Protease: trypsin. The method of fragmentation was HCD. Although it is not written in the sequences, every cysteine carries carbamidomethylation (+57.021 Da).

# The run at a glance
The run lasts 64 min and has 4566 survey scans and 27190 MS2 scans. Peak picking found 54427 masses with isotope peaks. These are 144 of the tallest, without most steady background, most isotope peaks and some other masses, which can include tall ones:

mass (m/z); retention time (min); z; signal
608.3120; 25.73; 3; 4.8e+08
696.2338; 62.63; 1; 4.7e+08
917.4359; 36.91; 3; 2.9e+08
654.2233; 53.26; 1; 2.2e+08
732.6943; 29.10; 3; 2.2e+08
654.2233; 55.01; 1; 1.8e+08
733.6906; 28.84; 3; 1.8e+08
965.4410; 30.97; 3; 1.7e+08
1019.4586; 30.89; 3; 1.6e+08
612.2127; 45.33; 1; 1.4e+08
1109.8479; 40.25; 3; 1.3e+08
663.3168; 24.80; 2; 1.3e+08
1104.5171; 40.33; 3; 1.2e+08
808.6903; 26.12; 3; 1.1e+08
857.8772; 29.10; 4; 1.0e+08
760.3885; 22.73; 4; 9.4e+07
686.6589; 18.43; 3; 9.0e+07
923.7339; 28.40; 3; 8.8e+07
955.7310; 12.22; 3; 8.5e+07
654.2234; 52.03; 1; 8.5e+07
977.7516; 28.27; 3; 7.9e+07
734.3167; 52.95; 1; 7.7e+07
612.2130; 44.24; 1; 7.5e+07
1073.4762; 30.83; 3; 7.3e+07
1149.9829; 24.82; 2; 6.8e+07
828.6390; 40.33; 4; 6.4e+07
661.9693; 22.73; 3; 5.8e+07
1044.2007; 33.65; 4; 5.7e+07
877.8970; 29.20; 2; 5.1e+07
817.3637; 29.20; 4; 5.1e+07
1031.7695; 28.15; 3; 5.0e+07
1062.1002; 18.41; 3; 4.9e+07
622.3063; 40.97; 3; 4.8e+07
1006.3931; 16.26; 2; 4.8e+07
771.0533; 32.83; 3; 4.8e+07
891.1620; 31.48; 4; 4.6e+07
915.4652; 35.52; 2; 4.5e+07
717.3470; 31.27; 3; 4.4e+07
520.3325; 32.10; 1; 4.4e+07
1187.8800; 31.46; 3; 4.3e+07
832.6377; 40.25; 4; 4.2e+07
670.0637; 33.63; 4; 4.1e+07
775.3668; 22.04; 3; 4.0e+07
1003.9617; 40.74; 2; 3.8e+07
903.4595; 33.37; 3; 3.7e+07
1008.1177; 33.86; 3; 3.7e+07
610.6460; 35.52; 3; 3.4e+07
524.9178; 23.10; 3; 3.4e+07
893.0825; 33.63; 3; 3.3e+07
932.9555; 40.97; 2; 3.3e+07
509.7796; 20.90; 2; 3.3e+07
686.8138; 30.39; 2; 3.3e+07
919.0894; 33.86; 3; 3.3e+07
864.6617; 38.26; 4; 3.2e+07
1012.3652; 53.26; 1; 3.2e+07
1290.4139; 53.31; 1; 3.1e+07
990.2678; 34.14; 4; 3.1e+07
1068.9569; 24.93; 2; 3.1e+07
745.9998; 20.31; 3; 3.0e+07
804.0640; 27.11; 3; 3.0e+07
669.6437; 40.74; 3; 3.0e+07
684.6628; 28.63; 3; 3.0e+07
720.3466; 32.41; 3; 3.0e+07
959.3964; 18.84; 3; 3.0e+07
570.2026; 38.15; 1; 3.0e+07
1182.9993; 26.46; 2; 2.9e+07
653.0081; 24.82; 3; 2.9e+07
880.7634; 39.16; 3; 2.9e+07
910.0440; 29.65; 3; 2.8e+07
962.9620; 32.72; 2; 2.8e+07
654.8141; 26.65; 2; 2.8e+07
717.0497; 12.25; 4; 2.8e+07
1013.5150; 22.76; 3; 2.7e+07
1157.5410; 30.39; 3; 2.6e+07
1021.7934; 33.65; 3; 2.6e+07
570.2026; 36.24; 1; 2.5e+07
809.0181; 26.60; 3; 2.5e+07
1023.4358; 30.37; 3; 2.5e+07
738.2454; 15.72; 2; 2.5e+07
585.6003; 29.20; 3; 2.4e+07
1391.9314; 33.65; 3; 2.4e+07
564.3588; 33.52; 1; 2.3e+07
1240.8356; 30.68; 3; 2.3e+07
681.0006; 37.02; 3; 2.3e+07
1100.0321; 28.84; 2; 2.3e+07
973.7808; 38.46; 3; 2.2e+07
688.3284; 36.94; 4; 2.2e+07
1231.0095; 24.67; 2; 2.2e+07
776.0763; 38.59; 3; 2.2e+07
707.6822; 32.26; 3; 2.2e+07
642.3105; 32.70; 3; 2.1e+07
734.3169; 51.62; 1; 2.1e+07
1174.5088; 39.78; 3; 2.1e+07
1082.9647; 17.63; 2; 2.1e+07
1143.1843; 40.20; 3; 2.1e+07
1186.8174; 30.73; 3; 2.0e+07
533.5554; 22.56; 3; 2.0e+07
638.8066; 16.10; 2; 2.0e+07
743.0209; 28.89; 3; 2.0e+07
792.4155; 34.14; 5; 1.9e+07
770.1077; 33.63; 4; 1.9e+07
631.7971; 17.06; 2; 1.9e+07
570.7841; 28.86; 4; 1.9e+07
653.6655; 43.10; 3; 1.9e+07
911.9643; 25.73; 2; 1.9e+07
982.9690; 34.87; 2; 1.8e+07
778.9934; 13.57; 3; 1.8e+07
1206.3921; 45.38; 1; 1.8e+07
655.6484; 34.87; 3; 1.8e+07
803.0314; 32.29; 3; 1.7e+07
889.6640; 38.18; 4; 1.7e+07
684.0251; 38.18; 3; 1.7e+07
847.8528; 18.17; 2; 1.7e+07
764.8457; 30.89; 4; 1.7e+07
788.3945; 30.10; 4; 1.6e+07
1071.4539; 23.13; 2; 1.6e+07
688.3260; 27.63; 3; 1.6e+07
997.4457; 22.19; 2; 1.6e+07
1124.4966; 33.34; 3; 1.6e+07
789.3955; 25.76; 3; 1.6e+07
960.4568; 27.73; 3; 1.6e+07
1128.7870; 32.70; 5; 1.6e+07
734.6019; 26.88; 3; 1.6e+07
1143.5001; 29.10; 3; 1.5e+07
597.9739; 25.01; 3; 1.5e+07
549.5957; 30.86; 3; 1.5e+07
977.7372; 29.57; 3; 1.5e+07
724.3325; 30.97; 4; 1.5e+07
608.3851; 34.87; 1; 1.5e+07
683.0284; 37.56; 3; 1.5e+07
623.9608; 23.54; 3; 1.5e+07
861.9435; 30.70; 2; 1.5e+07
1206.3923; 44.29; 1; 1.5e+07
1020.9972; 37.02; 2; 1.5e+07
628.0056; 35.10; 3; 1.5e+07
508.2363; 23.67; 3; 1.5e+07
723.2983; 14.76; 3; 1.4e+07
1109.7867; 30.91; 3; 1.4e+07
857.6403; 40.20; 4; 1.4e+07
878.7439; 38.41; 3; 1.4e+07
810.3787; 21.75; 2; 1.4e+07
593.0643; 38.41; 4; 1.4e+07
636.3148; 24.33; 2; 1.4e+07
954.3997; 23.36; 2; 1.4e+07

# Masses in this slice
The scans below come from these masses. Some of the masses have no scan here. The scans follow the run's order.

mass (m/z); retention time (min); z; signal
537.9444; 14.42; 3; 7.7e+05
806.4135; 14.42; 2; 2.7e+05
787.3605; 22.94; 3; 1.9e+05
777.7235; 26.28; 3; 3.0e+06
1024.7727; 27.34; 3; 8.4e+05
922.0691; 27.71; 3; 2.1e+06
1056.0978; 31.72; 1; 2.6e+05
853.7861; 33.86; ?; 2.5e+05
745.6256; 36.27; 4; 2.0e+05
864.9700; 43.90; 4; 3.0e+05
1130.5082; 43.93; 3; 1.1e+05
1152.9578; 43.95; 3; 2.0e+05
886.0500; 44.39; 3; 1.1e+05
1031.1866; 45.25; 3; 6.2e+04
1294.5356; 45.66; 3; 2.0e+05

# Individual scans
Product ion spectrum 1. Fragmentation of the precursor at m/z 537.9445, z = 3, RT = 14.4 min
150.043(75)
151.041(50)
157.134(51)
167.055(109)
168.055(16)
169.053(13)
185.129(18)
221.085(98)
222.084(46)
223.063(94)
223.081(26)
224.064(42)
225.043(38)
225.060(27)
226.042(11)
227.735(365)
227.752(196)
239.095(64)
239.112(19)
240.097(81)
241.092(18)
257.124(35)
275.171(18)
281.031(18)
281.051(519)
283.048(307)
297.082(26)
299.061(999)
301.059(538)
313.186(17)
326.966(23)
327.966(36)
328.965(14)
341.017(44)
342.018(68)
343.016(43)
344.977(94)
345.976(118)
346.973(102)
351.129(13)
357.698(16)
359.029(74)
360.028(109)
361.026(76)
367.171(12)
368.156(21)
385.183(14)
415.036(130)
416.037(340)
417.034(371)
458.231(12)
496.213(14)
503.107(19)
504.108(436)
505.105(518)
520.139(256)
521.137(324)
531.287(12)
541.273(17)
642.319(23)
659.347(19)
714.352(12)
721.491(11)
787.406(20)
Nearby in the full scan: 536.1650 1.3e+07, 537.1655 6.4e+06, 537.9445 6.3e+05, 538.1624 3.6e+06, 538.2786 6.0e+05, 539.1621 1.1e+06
Peptide: ALQQQQQQQQQQK [90%]
Peaks accounted for:
150.043(75) "unassigned"
151.041(50) "unassigned"
157.134(51) "a2"
167.055(109) "unassigned"
168.055(16) "unassigned"
169.053(13) "unassigned"
185.129(18) "b2"
221.085(98) "unassigned"
222.084(46) "unassigned"
223.063(94) "unassigned"
223.081(26) "unassigned"
224.064(42) "unassigned"
225.043(38) "unassigned"
225.060(27) "unassigned"
226.042(11) "unassigned"
227.735(365) "unassigned"
227.752(196) "unassigned"
239.095(64) "unassigned"
239.112(19) "unassigned"
240.097(81) "unassigned"
241.092(18) "unassigned"
257.124(35) "unassigned"
275.171(18) "y2"
281.031(18) "unassigned"
281.051(519) "unassigned"
283.048(307) "unassigned"
297.082(26) "unassigned"
299.061(999) "unassigned"
301.059(538) "unassigned"
313.186(17) "b3"
326.966(23) "unassigned"
327.966(36) "unassigned"
328.965(14) "unassigned"
341.017(44) "unassigned"
342.018(68) "unassigned"
343.016(43) "unassigned"
344.977(94) "unassigned"
345.976(118) "unassigned"
346.973(102) "unassigned"
351.129(13) "unassigned"
357.698(16) "unassigned"
359.029(74) "unassigned"
360.028(109) "unassigned"
361.026(76) "unassigned"
367.171(12) "unassigned"
368.156(21) "unassigned"
385.183(14) "unassigned"
415.036(130) "unassigned"
416.037(340) "unassigned"
417.034(371) "unassigned"
458.231(12) "y7++"
496.213(14) "unassigned"
503.107(19) "unassigned"
504.108(436) "unassigned"
505.105(518) "unassigned"
520.139(256) "unassigned"
521.137(324) "unassigned"
531.287(12) "y4"
541.273(17) "unassigned"
642.319(23) "y5-NH3"
659.347(19) "y5"
714.352(12) "y11++"
721.491(11) "unassigned"
787.406(20) "y6"

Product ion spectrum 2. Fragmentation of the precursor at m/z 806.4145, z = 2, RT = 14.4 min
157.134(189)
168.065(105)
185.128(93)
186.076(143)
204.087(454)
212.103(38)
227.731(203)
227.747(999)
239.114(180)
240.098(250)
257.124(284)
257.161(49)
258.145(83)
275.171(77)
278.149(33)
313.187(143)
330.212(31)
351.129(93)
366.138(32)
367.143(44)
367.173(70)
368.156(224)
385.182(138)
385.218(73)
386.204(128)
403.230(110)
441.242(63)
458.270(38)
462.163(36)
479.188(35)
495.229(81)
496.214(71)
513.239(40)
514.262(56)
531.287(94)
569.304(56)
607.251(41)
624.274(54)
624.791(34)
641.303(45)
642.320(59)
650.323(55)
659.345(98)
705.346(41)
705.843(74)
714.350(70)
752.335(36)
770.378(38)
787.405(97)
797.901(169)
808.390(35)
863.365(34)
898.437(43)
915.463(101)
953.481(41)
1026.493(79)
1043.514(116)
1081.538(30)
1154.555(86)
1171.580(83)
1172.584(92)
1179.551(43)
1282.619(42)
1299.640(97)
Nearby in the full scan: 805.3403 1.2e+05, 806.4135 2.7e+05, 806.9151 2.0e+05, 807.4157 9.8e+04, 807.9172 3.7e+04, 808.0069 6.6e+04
Same neutral mass as scan 1, in a different charge state and at about the same time. The peaks in common include that scan's b2, b3, y2, y4, y5, y6 and y11++.
Peptide: ALQQQQQQQQQQK [99%]
Peaks accounted for:
157.134(189) "a2"
168.065(105) "unassigned"
185.128(93) "b2"
186.076(143) "unassigned"
204.087(454) "unassigned"
212.103(38) "unassigned"
227.731(203) "unassigned"
227.747(999) "unassigned"
239.114(180) "unassigned"
240.098(250) "unassigned"
257.124(284) "unassigned"
257.161(49) "y2-H2O"
258.145(83) "y2-NH3"
275.171(77) "y2"
278.149(33) "unassigned"
313.187(143) "b3"
330.212(31) "unassigned"
351.129(93) "unassigned"
366.138(32) "unassigned"
367.143(44) "unassigned"
367.173(70) "unassigned"
368.156(224) "unassigned"
385.182(138) "QQQ internal"
385.218(73) "y3-H2O"
386.204(128) "y3-NH3"
403.230(110) "y3"
441.242(63) "b4"
458.270(38) "unassigned"
462.163(36) "unassigned"
479.188(35) "unassigned"
495.229(81) "unassigned"
496.214(71) "unassigned"
513.239(40) "QQQQ internal"
514.262(56) "y4-NH3"
531.287(94) "y4"
569.304(56) "b5"
607.251(41) "unassigned"
624.274(54) "unassigned"
624.791(34) "unassigned"
641.303(45) "unassigned"
642.320(59) "y5-NH3"
650.323(55) "y10++"
659.345(98) "y5"
705.346(41) "unassigned"
705.843(74) "y11-NH3++"
714.350(70) "y11++"
752.335(36) "unassigned"
770.378(38) "y6-NH3"
787.405(97) "y6"
797.901(169) "parent-NH3++"
808.390(35) "b7-NH3"
863.365(34) "unassigned"
898.437(43) "y7-NH3"
915.463(101) "y7"
953.481(41) "b8"
1026.493(79) "y8-NH3"
1043.514(116) "y8"
1081.538(30) "b9"
1154.555(86) "y9-NH3"
1171.580(83) "y9"
1172.584(92) "y9 M+1"
1179.551(43) "unassigned"
1282.619(42) "y10-NH3"
1299.640(97) "y10"

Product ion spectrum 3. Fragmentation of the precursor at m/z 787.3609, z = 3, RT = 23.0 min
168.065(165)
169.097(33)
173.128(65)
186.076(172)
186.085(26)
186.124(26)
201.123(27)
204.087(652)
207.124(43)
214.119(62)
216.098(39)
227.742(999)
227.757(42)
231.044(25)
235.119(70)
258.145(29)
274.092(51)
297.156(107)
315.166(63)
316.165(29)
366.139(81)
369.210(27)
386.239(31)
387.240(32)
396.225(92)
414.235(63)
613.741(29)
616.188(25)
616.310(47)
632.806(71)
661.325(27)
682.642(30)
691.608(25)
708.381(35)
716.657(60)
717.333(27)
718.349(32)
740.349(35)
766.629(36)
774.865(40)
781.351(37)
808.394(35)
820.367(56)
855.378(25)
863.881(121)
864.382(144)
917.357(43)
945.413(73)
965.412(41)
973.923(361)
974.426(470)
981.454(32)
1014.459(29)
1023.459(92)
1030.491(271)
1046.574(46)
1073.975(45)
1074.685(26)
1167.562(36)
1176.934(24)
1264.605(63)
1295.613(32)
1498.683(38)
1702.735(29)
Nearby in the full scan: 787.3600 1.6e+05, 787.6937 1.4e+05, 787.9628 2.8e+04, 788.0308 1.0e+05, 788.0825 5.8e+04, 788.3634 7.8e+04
Peptide: GGVTVGYSCSQPHPSQGPTSNSR [99%]
Peaks accounted for:
168.065(165) "unassigned"
169.097(33) "unassigned"
173.128(65) "unassigned"
186.076(172) "unassigned"
186.085(26) "unassigned"
186.124(26) "a3"
201.123(27) "unassigned"
204.087(652) "unassigned"
207.124(43) "unassigned"
214.119(62) "b3"
216.098(39) "unassigned"
227.742(999) "unassigned"
227.757(42) "unassigned"
231.044(25) "unassigned"
235.119(70) "unassigned"
258.145(29) "GVT internal"
274.092(51) "unassigned"
297.156(107) "b4-H2O"
315.166(63) "b4"
316.165(29) "unassigned"
366.139(81) "unassigned"
369.210(27) "unassigned"
386.239(31) "a5"
387.240(32) "unassigned"
396.225(92) "b5-H2O"
414.235(63) "b5"
613.741(29) "unassigned"
616.188(25) "unassigned"
616.310(47) "b7-H2O"
632.806(71) "y12++"
661.325(27) "y6"
682.642(30) "unassigned"
691.608(25) "unassigned"
708.381(35) "unassigned"
716.657(60) "unassigned"
717.333(27) "unassigned"
718.349(32) "y7"
740.349(35) "y14++"
766.629(36) "unassigned"
774.865(40) "unassigned"
781.351(37) "parent-H2O+++"
808.394(35) "unassigned"
820.367(56) "y15++"
855.378(25) "unassigned"
863.881(121) "y16++"
864.382(144) "y16++ M+1"
917.357(43) "unassigned"
945.413(73) "y17++"
965.412(41) "y18-NH3++"
973.923(361) "y18++"
974.426(470) "y18++ M+1"
981.454(32) "unassigned"
1014.459(29) "y19-H2O++"
1023.459(92) "y19++"
1030.491(271) "y10"
1046.574(46) "unassigned"
1073.975(45) "y20++"
1074.685(26) "unassigned"
1167.562(36) "unassigned"
1176.934(24) "unassigned"
1264.605(63) "y12"
1295.613(32) "unassigned"
1498.683(38) "unassigned"
1702.735(29) "unassigned"

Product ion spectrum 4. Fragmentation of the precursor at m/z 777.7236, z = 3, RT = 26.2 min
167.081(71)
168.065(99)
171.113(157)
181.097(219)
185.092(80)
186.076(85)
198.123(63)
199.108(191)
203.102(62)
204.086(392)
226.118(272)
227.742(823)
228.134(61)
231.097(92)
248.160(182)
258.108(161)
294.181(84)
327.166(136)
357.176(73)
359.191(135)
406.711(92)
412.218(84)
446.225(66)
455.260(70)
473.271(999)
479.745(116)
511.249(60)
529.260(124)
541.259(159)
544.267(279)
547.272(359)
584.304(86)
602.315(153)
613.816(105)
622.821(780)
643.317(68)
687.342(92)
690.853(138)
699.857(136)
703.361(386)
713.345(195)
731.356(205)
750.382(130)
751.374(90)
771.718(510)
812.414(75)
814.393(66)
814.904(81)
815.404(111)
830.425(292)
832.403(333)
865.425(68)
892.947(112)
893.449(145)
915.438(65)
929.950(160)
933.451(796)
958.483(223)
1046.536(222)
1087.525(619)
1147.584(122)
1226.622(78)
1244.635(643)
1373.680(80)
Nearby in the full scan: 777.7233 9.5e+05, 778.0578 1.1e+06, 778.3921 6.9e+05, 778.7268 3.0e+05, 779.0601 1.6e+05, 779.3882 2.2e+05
Peptide: KETSTPSVQEPTLTETEPQTK [99%]
Peaks accounted for:
167.081(71) "PS-H2O internal"
168.065(99) "unassigned"
171.113(157) "TP-CO internal"
181.097(219) "TP-H2O internal"
185.092(80) "PS internal"
186.076(85) "unassigned"
198.123(63) "PQ-CO internal"
199.108(191) "TP internal"
203.102(62) "ET-CO internal"
204.086(392) "unassigned"
226.118(272) "PQ internal"
227.742(823) "unassigned"
228.134(61) "y4-H2O++"
231.097(92) "ET internal"
248.160(182) "y2"
258.108(161) "QE internal"
294.181(84) "unassigned"
327.166(136) "PQT internal"
357.176(73) "b7-H2O++"
359.191(135) "b3"
406.711(92) "b8-H2O++"
412.218(84) "PSVQ internal"
446.225(66) "b4"
455.260(70) "y4-H2O"
473.271(999) "y4"
479.745(116) "b9++"
511.249(60) "unassigned"
529.260(124) "b5-H2O"
541.259(159) "PSVQE internal"
544.267(279) "b10++"
547.272(359) "b5"
584.304(86) "y5-H2O"
602.315(153) "y5"
613.816(105) "y11-H2O++"
622.821(780) "y11++"
643.317(68) "b12++"
687.342(92) "y12++"
690.853(138) "b13-H2O++"
699.857(136) "b13++"
703.361(386) "y6"
713.345(195) "b7-H2O"
731.356(205) "b7"
750.382(130) "b14++"
751.374(90) "y13++"
771.718(510) "parent-H2O+++"
812.414(75) "b8-H2O"
814.393(66) "y7-H2O"
814.904(81) "b15++"
815.404(111) "b15++ M+1"
830.425(292) "b8"
832.403(333) "y7"
865.425(68) "b16++"
892.947(112) "y16++"
893.449(145) "y16++ M+1"
915.438(65) "y8-H2O"
929.950(160) "b17++"
933.451(796) "y8"
958.483(223) "b9"
1046.536(222) "y9"
1087.525(619) "b10"
1147.584(122) "y10"
1226.622(78) "y11-H2O"
1244.635(643) "y11"
1373.680(80) "y12"

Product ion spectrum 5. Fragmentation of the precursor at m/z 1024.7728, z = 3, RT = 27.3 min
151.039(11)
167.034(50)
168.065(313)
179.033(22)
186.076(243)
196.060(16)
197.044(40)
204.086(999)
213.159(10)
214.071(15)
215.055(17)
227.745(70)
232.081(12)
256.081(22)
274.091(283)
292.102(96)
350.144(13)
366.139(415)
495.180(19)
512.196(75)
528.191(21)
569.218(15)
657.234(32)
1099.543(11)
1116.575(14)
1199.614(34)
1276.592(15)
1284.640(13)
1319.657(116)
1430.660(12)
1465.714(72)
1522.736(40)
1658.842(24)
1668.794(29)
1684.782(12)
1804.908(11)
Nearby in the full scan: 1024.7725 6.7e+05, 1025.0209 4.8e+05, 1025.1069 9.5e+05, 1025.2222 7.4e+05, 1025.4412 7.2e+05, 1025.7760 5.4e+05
Peptide: unassigned

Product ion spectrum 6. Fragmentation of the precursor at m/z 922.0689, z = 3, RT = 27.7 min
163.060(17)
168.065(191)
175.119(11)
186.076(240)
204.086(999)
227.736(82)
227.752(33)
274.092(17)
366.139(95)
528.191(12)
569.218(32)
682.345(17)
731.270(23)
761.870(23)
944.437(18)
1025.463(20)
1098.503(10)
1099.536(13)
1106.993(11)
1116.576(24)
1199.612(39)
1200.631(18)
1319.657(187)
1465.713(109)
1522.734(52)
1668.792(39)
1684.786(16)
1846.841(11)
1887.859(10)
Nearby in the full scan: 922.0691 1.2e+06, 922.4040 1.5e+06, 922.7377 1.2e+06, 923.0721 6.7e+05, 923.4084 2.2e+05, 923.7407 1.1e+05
Peptide: unassigned

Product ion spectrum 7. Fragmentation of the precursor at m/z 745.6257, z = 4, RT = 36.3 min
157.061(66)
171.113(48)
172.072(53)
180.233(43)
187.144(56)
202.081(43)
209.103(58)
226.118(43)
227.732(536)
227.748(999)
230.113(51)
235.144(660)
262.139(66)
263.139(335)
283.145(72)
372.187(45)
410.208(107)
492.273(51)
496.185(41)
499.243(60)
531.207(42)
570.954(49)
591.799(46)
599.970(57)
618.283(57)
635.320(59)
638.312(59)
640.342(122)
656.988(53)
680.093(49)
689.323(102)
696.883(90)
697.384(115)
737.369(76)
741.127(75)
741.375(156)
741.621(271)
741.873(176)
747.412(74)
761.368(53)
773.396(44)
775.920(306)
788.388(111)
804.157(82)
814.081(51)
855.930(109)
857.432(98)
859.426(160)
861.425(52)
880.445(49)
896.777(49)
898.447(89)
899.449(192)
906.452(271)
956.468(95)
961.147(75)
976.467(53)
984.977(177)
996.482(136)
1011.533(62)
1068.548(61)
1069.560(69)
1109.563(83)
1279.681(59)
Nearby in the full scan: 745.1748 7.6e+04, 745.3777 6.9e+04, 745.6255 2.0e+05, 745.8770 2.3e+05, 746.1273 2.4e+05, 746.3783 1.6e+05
Peptide: VYFMKQTIGNSCGTIGLIHAVANNQDK [99%]
Peaks accounted for:
157.061(66) "unassigned"
171.113(48) "IG internal"
172.072(53) "GN internal"
180.233(43) "unassigned"
187.144(56) "unassigned"
202.081(43) "NS internal"
209.103(58) "HA internal"
226.118(43) "unassigned"
227.732(536) "unassigned"
227.748(999) "unassigned"
230.113(51) "QT internal"
235.144(660) "a2"
262.139(66) "y2"
263.139(335) "b2"
283.145(72) "unassigned"
372.187(45) "y3-H2O"
410.208(107) "b3"
492.273(51) "unassigned"
496.185(41) "unassigned"
499.243(60) "unassigned"
531.207(42) "unassigned"
570.954(49) "y16+++"
591.799(46) "b10++"
599.970(57) "y17+++"
618.283(57) "y5"
635.320(59) "b11++"
638.312(59) "unassigned"
640.342(122) "y12++"
656.988(53) "y19+++"
680.093(49) "y25++++"
689.323(102) "y6"
696.883(90) "y13++"
697.384(115) "y13++ M+1"
737.369(76) "unassigned"
741.127(75) "parent-H2O++++"
741.375(156) "parent-NH3++++"
741.621(271) "parent-NH3++++ M+1"
741.873(176) "parent-NH3++++ M+2"
747.412(74) "y14++"
761.368(53) "unassigned"
773.396(44) "unassigned"
775.920(306) "y15++"
788.388(111) "y7"
804.157(82) "unassigned"
814.081(51) "unassigned"
855.930(109) "y16++"
857.432(98) "y24+++"
859.426(160) "y8"
861.425(52) "unassigned"
880.445(49) "b7-H2O"
896.777(49) "unassigned"
898.447(89) "b7"
899.449(192) "y17++"
906.452(271) "y25+++"
956.468(95) "y18++"
961.147(75) "unassigned"
976.467(53) "y19-NH3++"
984.977(177) "y19++"
996.482(136) "y9"
1011.533(62) "b8"
1068.548(61) "b9"
1069.560(69) "b9 M+1"
1109.563(83) "y10"
1279.681(59) "y12"

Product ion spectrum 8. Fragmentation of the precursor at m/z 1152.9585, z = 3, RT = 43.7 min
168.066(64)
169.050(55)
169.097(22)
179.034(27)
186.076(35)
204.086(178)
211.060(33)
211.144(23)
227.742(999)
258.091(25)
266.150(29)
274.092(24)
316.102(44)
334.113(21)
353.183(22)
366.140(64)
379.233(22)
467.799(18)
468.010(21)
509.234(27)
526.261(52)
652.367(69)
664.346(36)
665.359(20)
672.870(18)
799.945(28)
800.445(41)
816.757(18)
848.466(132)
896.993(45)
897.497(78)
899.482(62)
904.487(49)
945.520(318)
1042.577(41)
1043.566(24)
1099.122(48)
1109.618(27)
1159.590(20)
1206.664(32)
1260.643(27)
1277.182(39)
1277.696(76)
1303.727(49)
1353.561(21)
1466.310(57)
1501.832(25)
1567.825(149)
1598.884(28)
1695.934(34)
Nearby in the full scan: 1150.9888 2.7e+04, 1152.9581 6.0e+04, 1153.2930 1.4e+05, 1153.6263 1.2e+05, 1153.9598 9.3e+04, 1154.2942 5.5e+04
Peptide: GNPSAVPAPIPCVPPLPPPPPTPPPLPPASALSEK [90%]
Peaks accounted for:
168.066(64) "unassigned"
169.050(55) "unassigned"
169.097(22) "unassigned"
179.034(27) "unassigned"
186.076(35) "unassigned"
204.086(178) "unassigned"
211.060(33) "unassigned"
211.144(23) "unassigned"
227.742(999) "unassigned"
258.091(25) "unassigned"
266.150(29) "PAP internal"
274.092(24) "unassigned"
316.102(44) "unassigned"
334.113(21) "unassigned"
353.183(22) "PPAS internal"
366.140(64) "unassigned"
379.233(22) "PAPI internal"
467.799(18) "unassigned"
468.010(21) "unassigned"
509.234(27) "b6-NH3"
526.261(52) "b6"
652.367(69) "y13++"
664.346(36) "PIPCVP internal"
665.359(20) "unassigned"
672.870(18) "unassigned"
799.945(28) "y16++"
800.445(41) "y16++ M+1"
816.757(18) "unassigned"
848.466(132) "y17++"
896.993(45) "y18++"
897.497(78) "y18++ M+1"
899.482(62) "y9"
904.487(49) "b10"
945.520(318) "y19++"
1042.577(41) "unassigned"
1043.566(24) "unassigned"
1099.122(48) "y22++"
1109.618(27) "y11"
1159.590(20) "unassigned"
1206.664(32) "y12"
1260.643(27) "b13"
1277.182(39) "y25++"
1277.696(76) "unassigned"
1303.727(49) "y13"
1353.561(21) "unassigned"
1466.310(57) "y29++"
1501.832(25) "y15"
1567.825(149) "b16"
1598.884(28) "y16"
1695.934(34) "y17"

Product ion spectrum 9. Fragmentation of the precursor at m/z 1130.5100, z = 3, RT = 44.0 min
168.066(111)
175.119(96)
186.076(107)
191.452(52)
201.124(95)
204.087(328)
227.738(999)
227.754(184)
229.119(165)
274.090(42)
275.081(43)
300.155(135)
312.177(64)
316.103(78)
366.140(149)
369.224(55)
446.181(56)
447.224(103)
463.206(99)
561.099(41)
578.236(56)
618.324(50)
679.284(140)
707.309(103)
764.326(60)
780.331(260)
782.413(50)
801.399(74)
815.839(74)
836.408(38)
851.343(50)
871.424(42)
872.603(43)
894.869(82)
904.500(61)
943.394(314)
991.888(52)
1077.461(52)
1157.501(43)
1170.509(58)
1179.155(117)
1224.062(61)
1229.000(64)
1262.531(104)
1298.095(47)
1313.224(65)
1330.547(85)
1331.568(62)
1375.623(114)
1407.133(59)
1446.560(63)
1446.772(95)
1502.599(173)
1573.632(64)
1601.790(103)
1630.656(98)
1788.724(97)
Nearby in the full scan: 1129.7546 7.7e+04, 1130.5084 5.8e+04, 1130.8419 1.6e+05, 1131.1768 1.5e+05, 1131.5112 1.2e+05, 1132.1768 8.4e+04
Peptide: DLAFMEGPESGGAILISAGAGDCNIYTTDCQR [99%]
Peaks accounted for:
168.066(111) "unassigned"
175.119(96) "y1"
186.076(107) "unassigned"
191.452(52) "unassigned"
201.124(95) "a2"
204.087(328) "unassigned"
227.738(999) "unassigned"
227.754(184) "unassigned"
229.119(165) "b2"
274.090(42) "unassigned"
275.081(43) "CN internal"
300.155(135) "b3"
312.177(64) "unassigned"
316.103(78) "unassigned"
366.140(149) "unassigned"
369.224(55) "unassigned"
446.181(56) "y3-NH3"
447.224(103) "b4"
463.206(99) "y3"
561.099(41) "unassigned"
578.236(56) "y4"
618.324(50) "unassigned"
679.284(140) "y5"
707.309(103) "b6"
764.326(60) "b7"
780.331(260) "y6"
782.413(50) "unassigned"
801.399(74) "unassigned"
815.839(74) "y14++"
836.408(38) "unassigned"
851.343(50) "y15++"
871.424(42) "unassigned"
872.603(43) "unassigned"
894.869(82) "y16++"
904.500(61) "unassigned"
943.394(314) "y7"
991.888(52) "unassigned"
1077.461(52) "b10"
1157.501(43) "unassigned"
1170.509(58) "y9"
1179.155(117) "unassigned"
1224.062(61) "unassigned"
1229.000(64) "unassigned"
1262.531(104) "b13"
1298.095(47) "unassigned"
1313.224(65) "unassigned"
1330.547(85) "y10"
1331.568(62) "unassigned"
1375.623(114) "b14"
1407.133(59) "unassigned"
1446.560(63) "unassigned"
1446.772(95) "unassigned"
1502.599(173) "y12"
1573.632(64) "y13"
1601.790(103) "b16"
1630.656(98) "y14"
1788.724(97) "y16"

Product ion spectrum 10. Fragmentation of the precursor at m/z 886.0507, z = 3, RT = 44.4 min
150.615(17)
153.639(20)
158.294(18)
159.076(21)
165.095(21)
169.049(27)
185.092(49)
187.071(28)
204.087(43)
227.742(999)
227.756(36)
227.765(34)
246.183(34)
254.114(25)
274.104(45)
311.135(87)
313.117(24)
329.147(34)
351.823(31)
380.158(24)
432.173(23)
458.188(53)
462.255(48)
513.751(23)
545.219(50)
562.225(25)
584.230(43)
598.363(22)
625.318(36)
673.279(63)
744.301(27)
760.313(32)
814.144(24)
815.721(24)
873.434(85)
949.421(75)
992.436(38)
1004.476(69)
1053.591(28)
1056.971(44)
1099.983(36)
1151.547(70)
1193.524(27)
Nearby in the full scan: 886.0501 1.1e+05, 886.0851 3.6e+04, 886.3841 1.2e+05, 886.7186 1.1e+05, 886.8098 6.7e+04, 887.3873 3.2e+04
Peptide: [+42.0106]-AASGESGASGGGGSTEEAFMTFYSEVK [90%]
Peaks accounted for:
150.615(17) "unassigned"
153.639(20) "unassigned"
158.294(18) "unassigned"
159.076(21) "unassigned"
165.095(21) "unassigned"
169.049(27) "unassigned"
185.092(49) "b2"
187.071(28) "unassigned"
204.087(43) "unassigned"
227.742(999) "unassigned"
227.756(36) "unassigned"
227.765(34) "unassigned"
246.183(34) "y2"
254.114(25) "b3-H2O"
274.104(45) "SGE internal"
311.135(87) "b4-H2O"
313.117(24) "unassigned"
329.147(34) "b4"
351.823(31) "unassigned"
380.158(24) "unassigned"
432.173(23) "unassigned"
458.188(53) "b5"
462.255(48) "y4"
513.751(23) "unassigned"
545.219(50) "b6"
562.225(25) "unassigned"
584.230(43) "b7-H2O"
598.363(22) "unassigned"
625.318(36) "y5"
673.279(63) "b8"
744.301(27) "unassigned"
760.313(32) "b9"
814.144(24) "unassigned"
815.721(24) "unassigned"
873.434(85) "y7"
949.421(75) "unassigned"
992.436(38) "y19++"
1004.476(69) "y8"
1053.591(28) "unassigned"
1056.971(44) "unassigned"
1099.983(36) "y22++"
1151.547(70) "y9"
1193.524(27) "unassigned"

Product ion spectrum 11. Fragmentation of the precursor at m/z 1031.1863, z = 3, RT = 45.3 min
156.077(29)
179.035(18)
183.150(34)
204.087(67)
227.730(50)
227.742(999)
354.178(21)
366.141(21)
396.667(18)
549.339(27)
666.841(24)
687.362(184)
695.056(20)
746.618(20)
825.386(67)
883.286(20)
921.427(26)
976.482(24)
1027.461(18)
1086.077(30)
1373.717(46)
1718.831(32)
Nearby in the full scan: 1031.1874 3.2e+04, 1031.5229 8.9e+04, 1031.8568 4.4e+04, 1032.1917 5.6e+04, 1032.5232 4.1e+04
Peptide: LSSSFGNLDPFGTGQPLPPLQIPQQTSQH [60%]
Peaks accounted for:
156.077(29) "y1"
179.035(18) "unassigned"
183.150(34) "unassigned"
204.087(67) "unassigned"
227.730(50) "unassigned"
227.742(999) "unassigned"
354.178(21) "PQQ internal"
366.141(21) "unassigned"
396.667(18) "unassigned"
549.339(27) "PPLQI internal"
666.841(24) "unassigned"
687.362(184) "y12++"
695.056(20) "unassigned"
746.618(20) "unassigned"
825.386(67) "y7"
883.286(20) "unassigned"
921.427(26) "b9"
976.482(24) "unassigned"
1027.461(18) "unassigned"
1086.077(30) "unassigned"
1373.717(46) "y12"
1718.831(32) "b17"

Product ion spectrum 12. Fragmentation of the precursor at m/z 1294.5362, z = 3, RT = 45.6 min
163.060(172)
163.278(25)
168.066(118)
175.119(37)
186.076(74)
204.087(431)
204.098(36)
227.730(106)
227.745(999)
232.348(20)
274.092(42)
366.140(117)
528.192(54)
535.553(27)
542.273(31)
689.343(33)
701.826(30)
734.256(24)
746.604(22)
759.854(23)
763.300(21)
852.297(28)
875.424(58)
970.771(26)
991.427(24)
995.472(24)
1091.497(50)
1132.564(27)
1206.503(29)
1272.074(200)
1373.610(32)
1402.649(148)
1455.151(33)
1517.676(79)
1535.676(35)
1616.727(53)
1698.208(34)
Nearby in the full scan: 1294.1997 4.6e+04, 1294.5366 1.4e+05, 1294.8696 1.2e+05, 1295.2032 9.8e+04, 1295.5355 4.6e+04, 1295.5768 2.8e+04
Peptide: FFN[+1540.5285]DSIVDPVDSEWFGFYR via the M+1 peak [90%]
Peaks accounted for:
163.060(172) "unassigned"
163.278(25) "unassigned"
168.066(118) "HexNAc-2H2O"
175.119(37) "y1"
186.076(74) "HexNAc-H2O"
204.087(431) "HexNAc"
204.098(36) "unassigned"
227.730(106) "unassigned"
227.745(999) "unassigned"
232.348(20) "unassigned"
274.092(42) "unassigned"
366.140(117) "HexHexNAc"
528.192(54) "Hex2HexNAc"
535.553(27) "unassigned"
542.273(31) "y4"
689.343(33) "y5"
701.826(30) "y11++"
734.256(24) "unassigned"
746.604(22) "unassigned"
759.854(23) "unassigned"
763.300(21) "unassigned"
852.297(28) "unassigned"
875.424(58) "y6"
970.771(26) "unassigned"
991.427(24) "unassigned"
995.472(24) "unassigned"
1091.497(50) "y8"
1132.564(27) "unassigned"
1206.503(29) "unassigned"
1272.074(200) "Y1++"
1373.610(32) "Y2++"
1402.649(148) "y11"
1455.151(33) "unassigned"
1517.676(79) "y12"
1535.676(35) "Y4++"
1616.727(53) "y13"
1698.208(34) "unassigned"

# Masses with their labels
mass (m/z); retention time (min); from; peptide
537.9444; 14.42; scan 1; ALQQQQQQQQQQK
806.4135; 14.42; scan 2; ALQQQQQQQQQQK
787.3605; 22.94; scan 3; GGVTVGYSCSQPHPSQGPTSNSR
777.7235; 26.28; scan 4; KETSTPSVQEPTLTETEPQTK
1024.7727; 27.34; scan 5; unlabelled
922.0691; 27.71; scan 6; unlabelled
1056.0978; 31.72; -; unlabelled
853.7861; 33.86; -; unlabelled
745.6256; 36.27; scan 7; VYFMKQTIGNSCGTIGLIHAVANNQDK
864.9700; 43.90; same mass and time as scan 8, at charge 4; GNPSAVPAPIPCVPPLPPPPPTPPPLPPASALSEK
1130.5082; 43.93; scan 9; DLAFMEGPESGGAILISAGAGDCNIYTTDCQR
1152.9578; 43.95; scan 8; GNPSAVPAPIPCVPPLPPPPPTPPPLPPASALSEK
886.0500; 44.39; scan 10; [+42.0106]-AASGESGASGGGGSTEEAFMTFYSEVK
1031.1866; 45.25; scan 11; LSSSFGNLDPFGTGQPLPPLQIPQQTSQH (uncertain)
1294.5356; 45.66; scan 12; FFN[+1540.5285]DSIVDPVDSEWFGFYR via the M+1 peak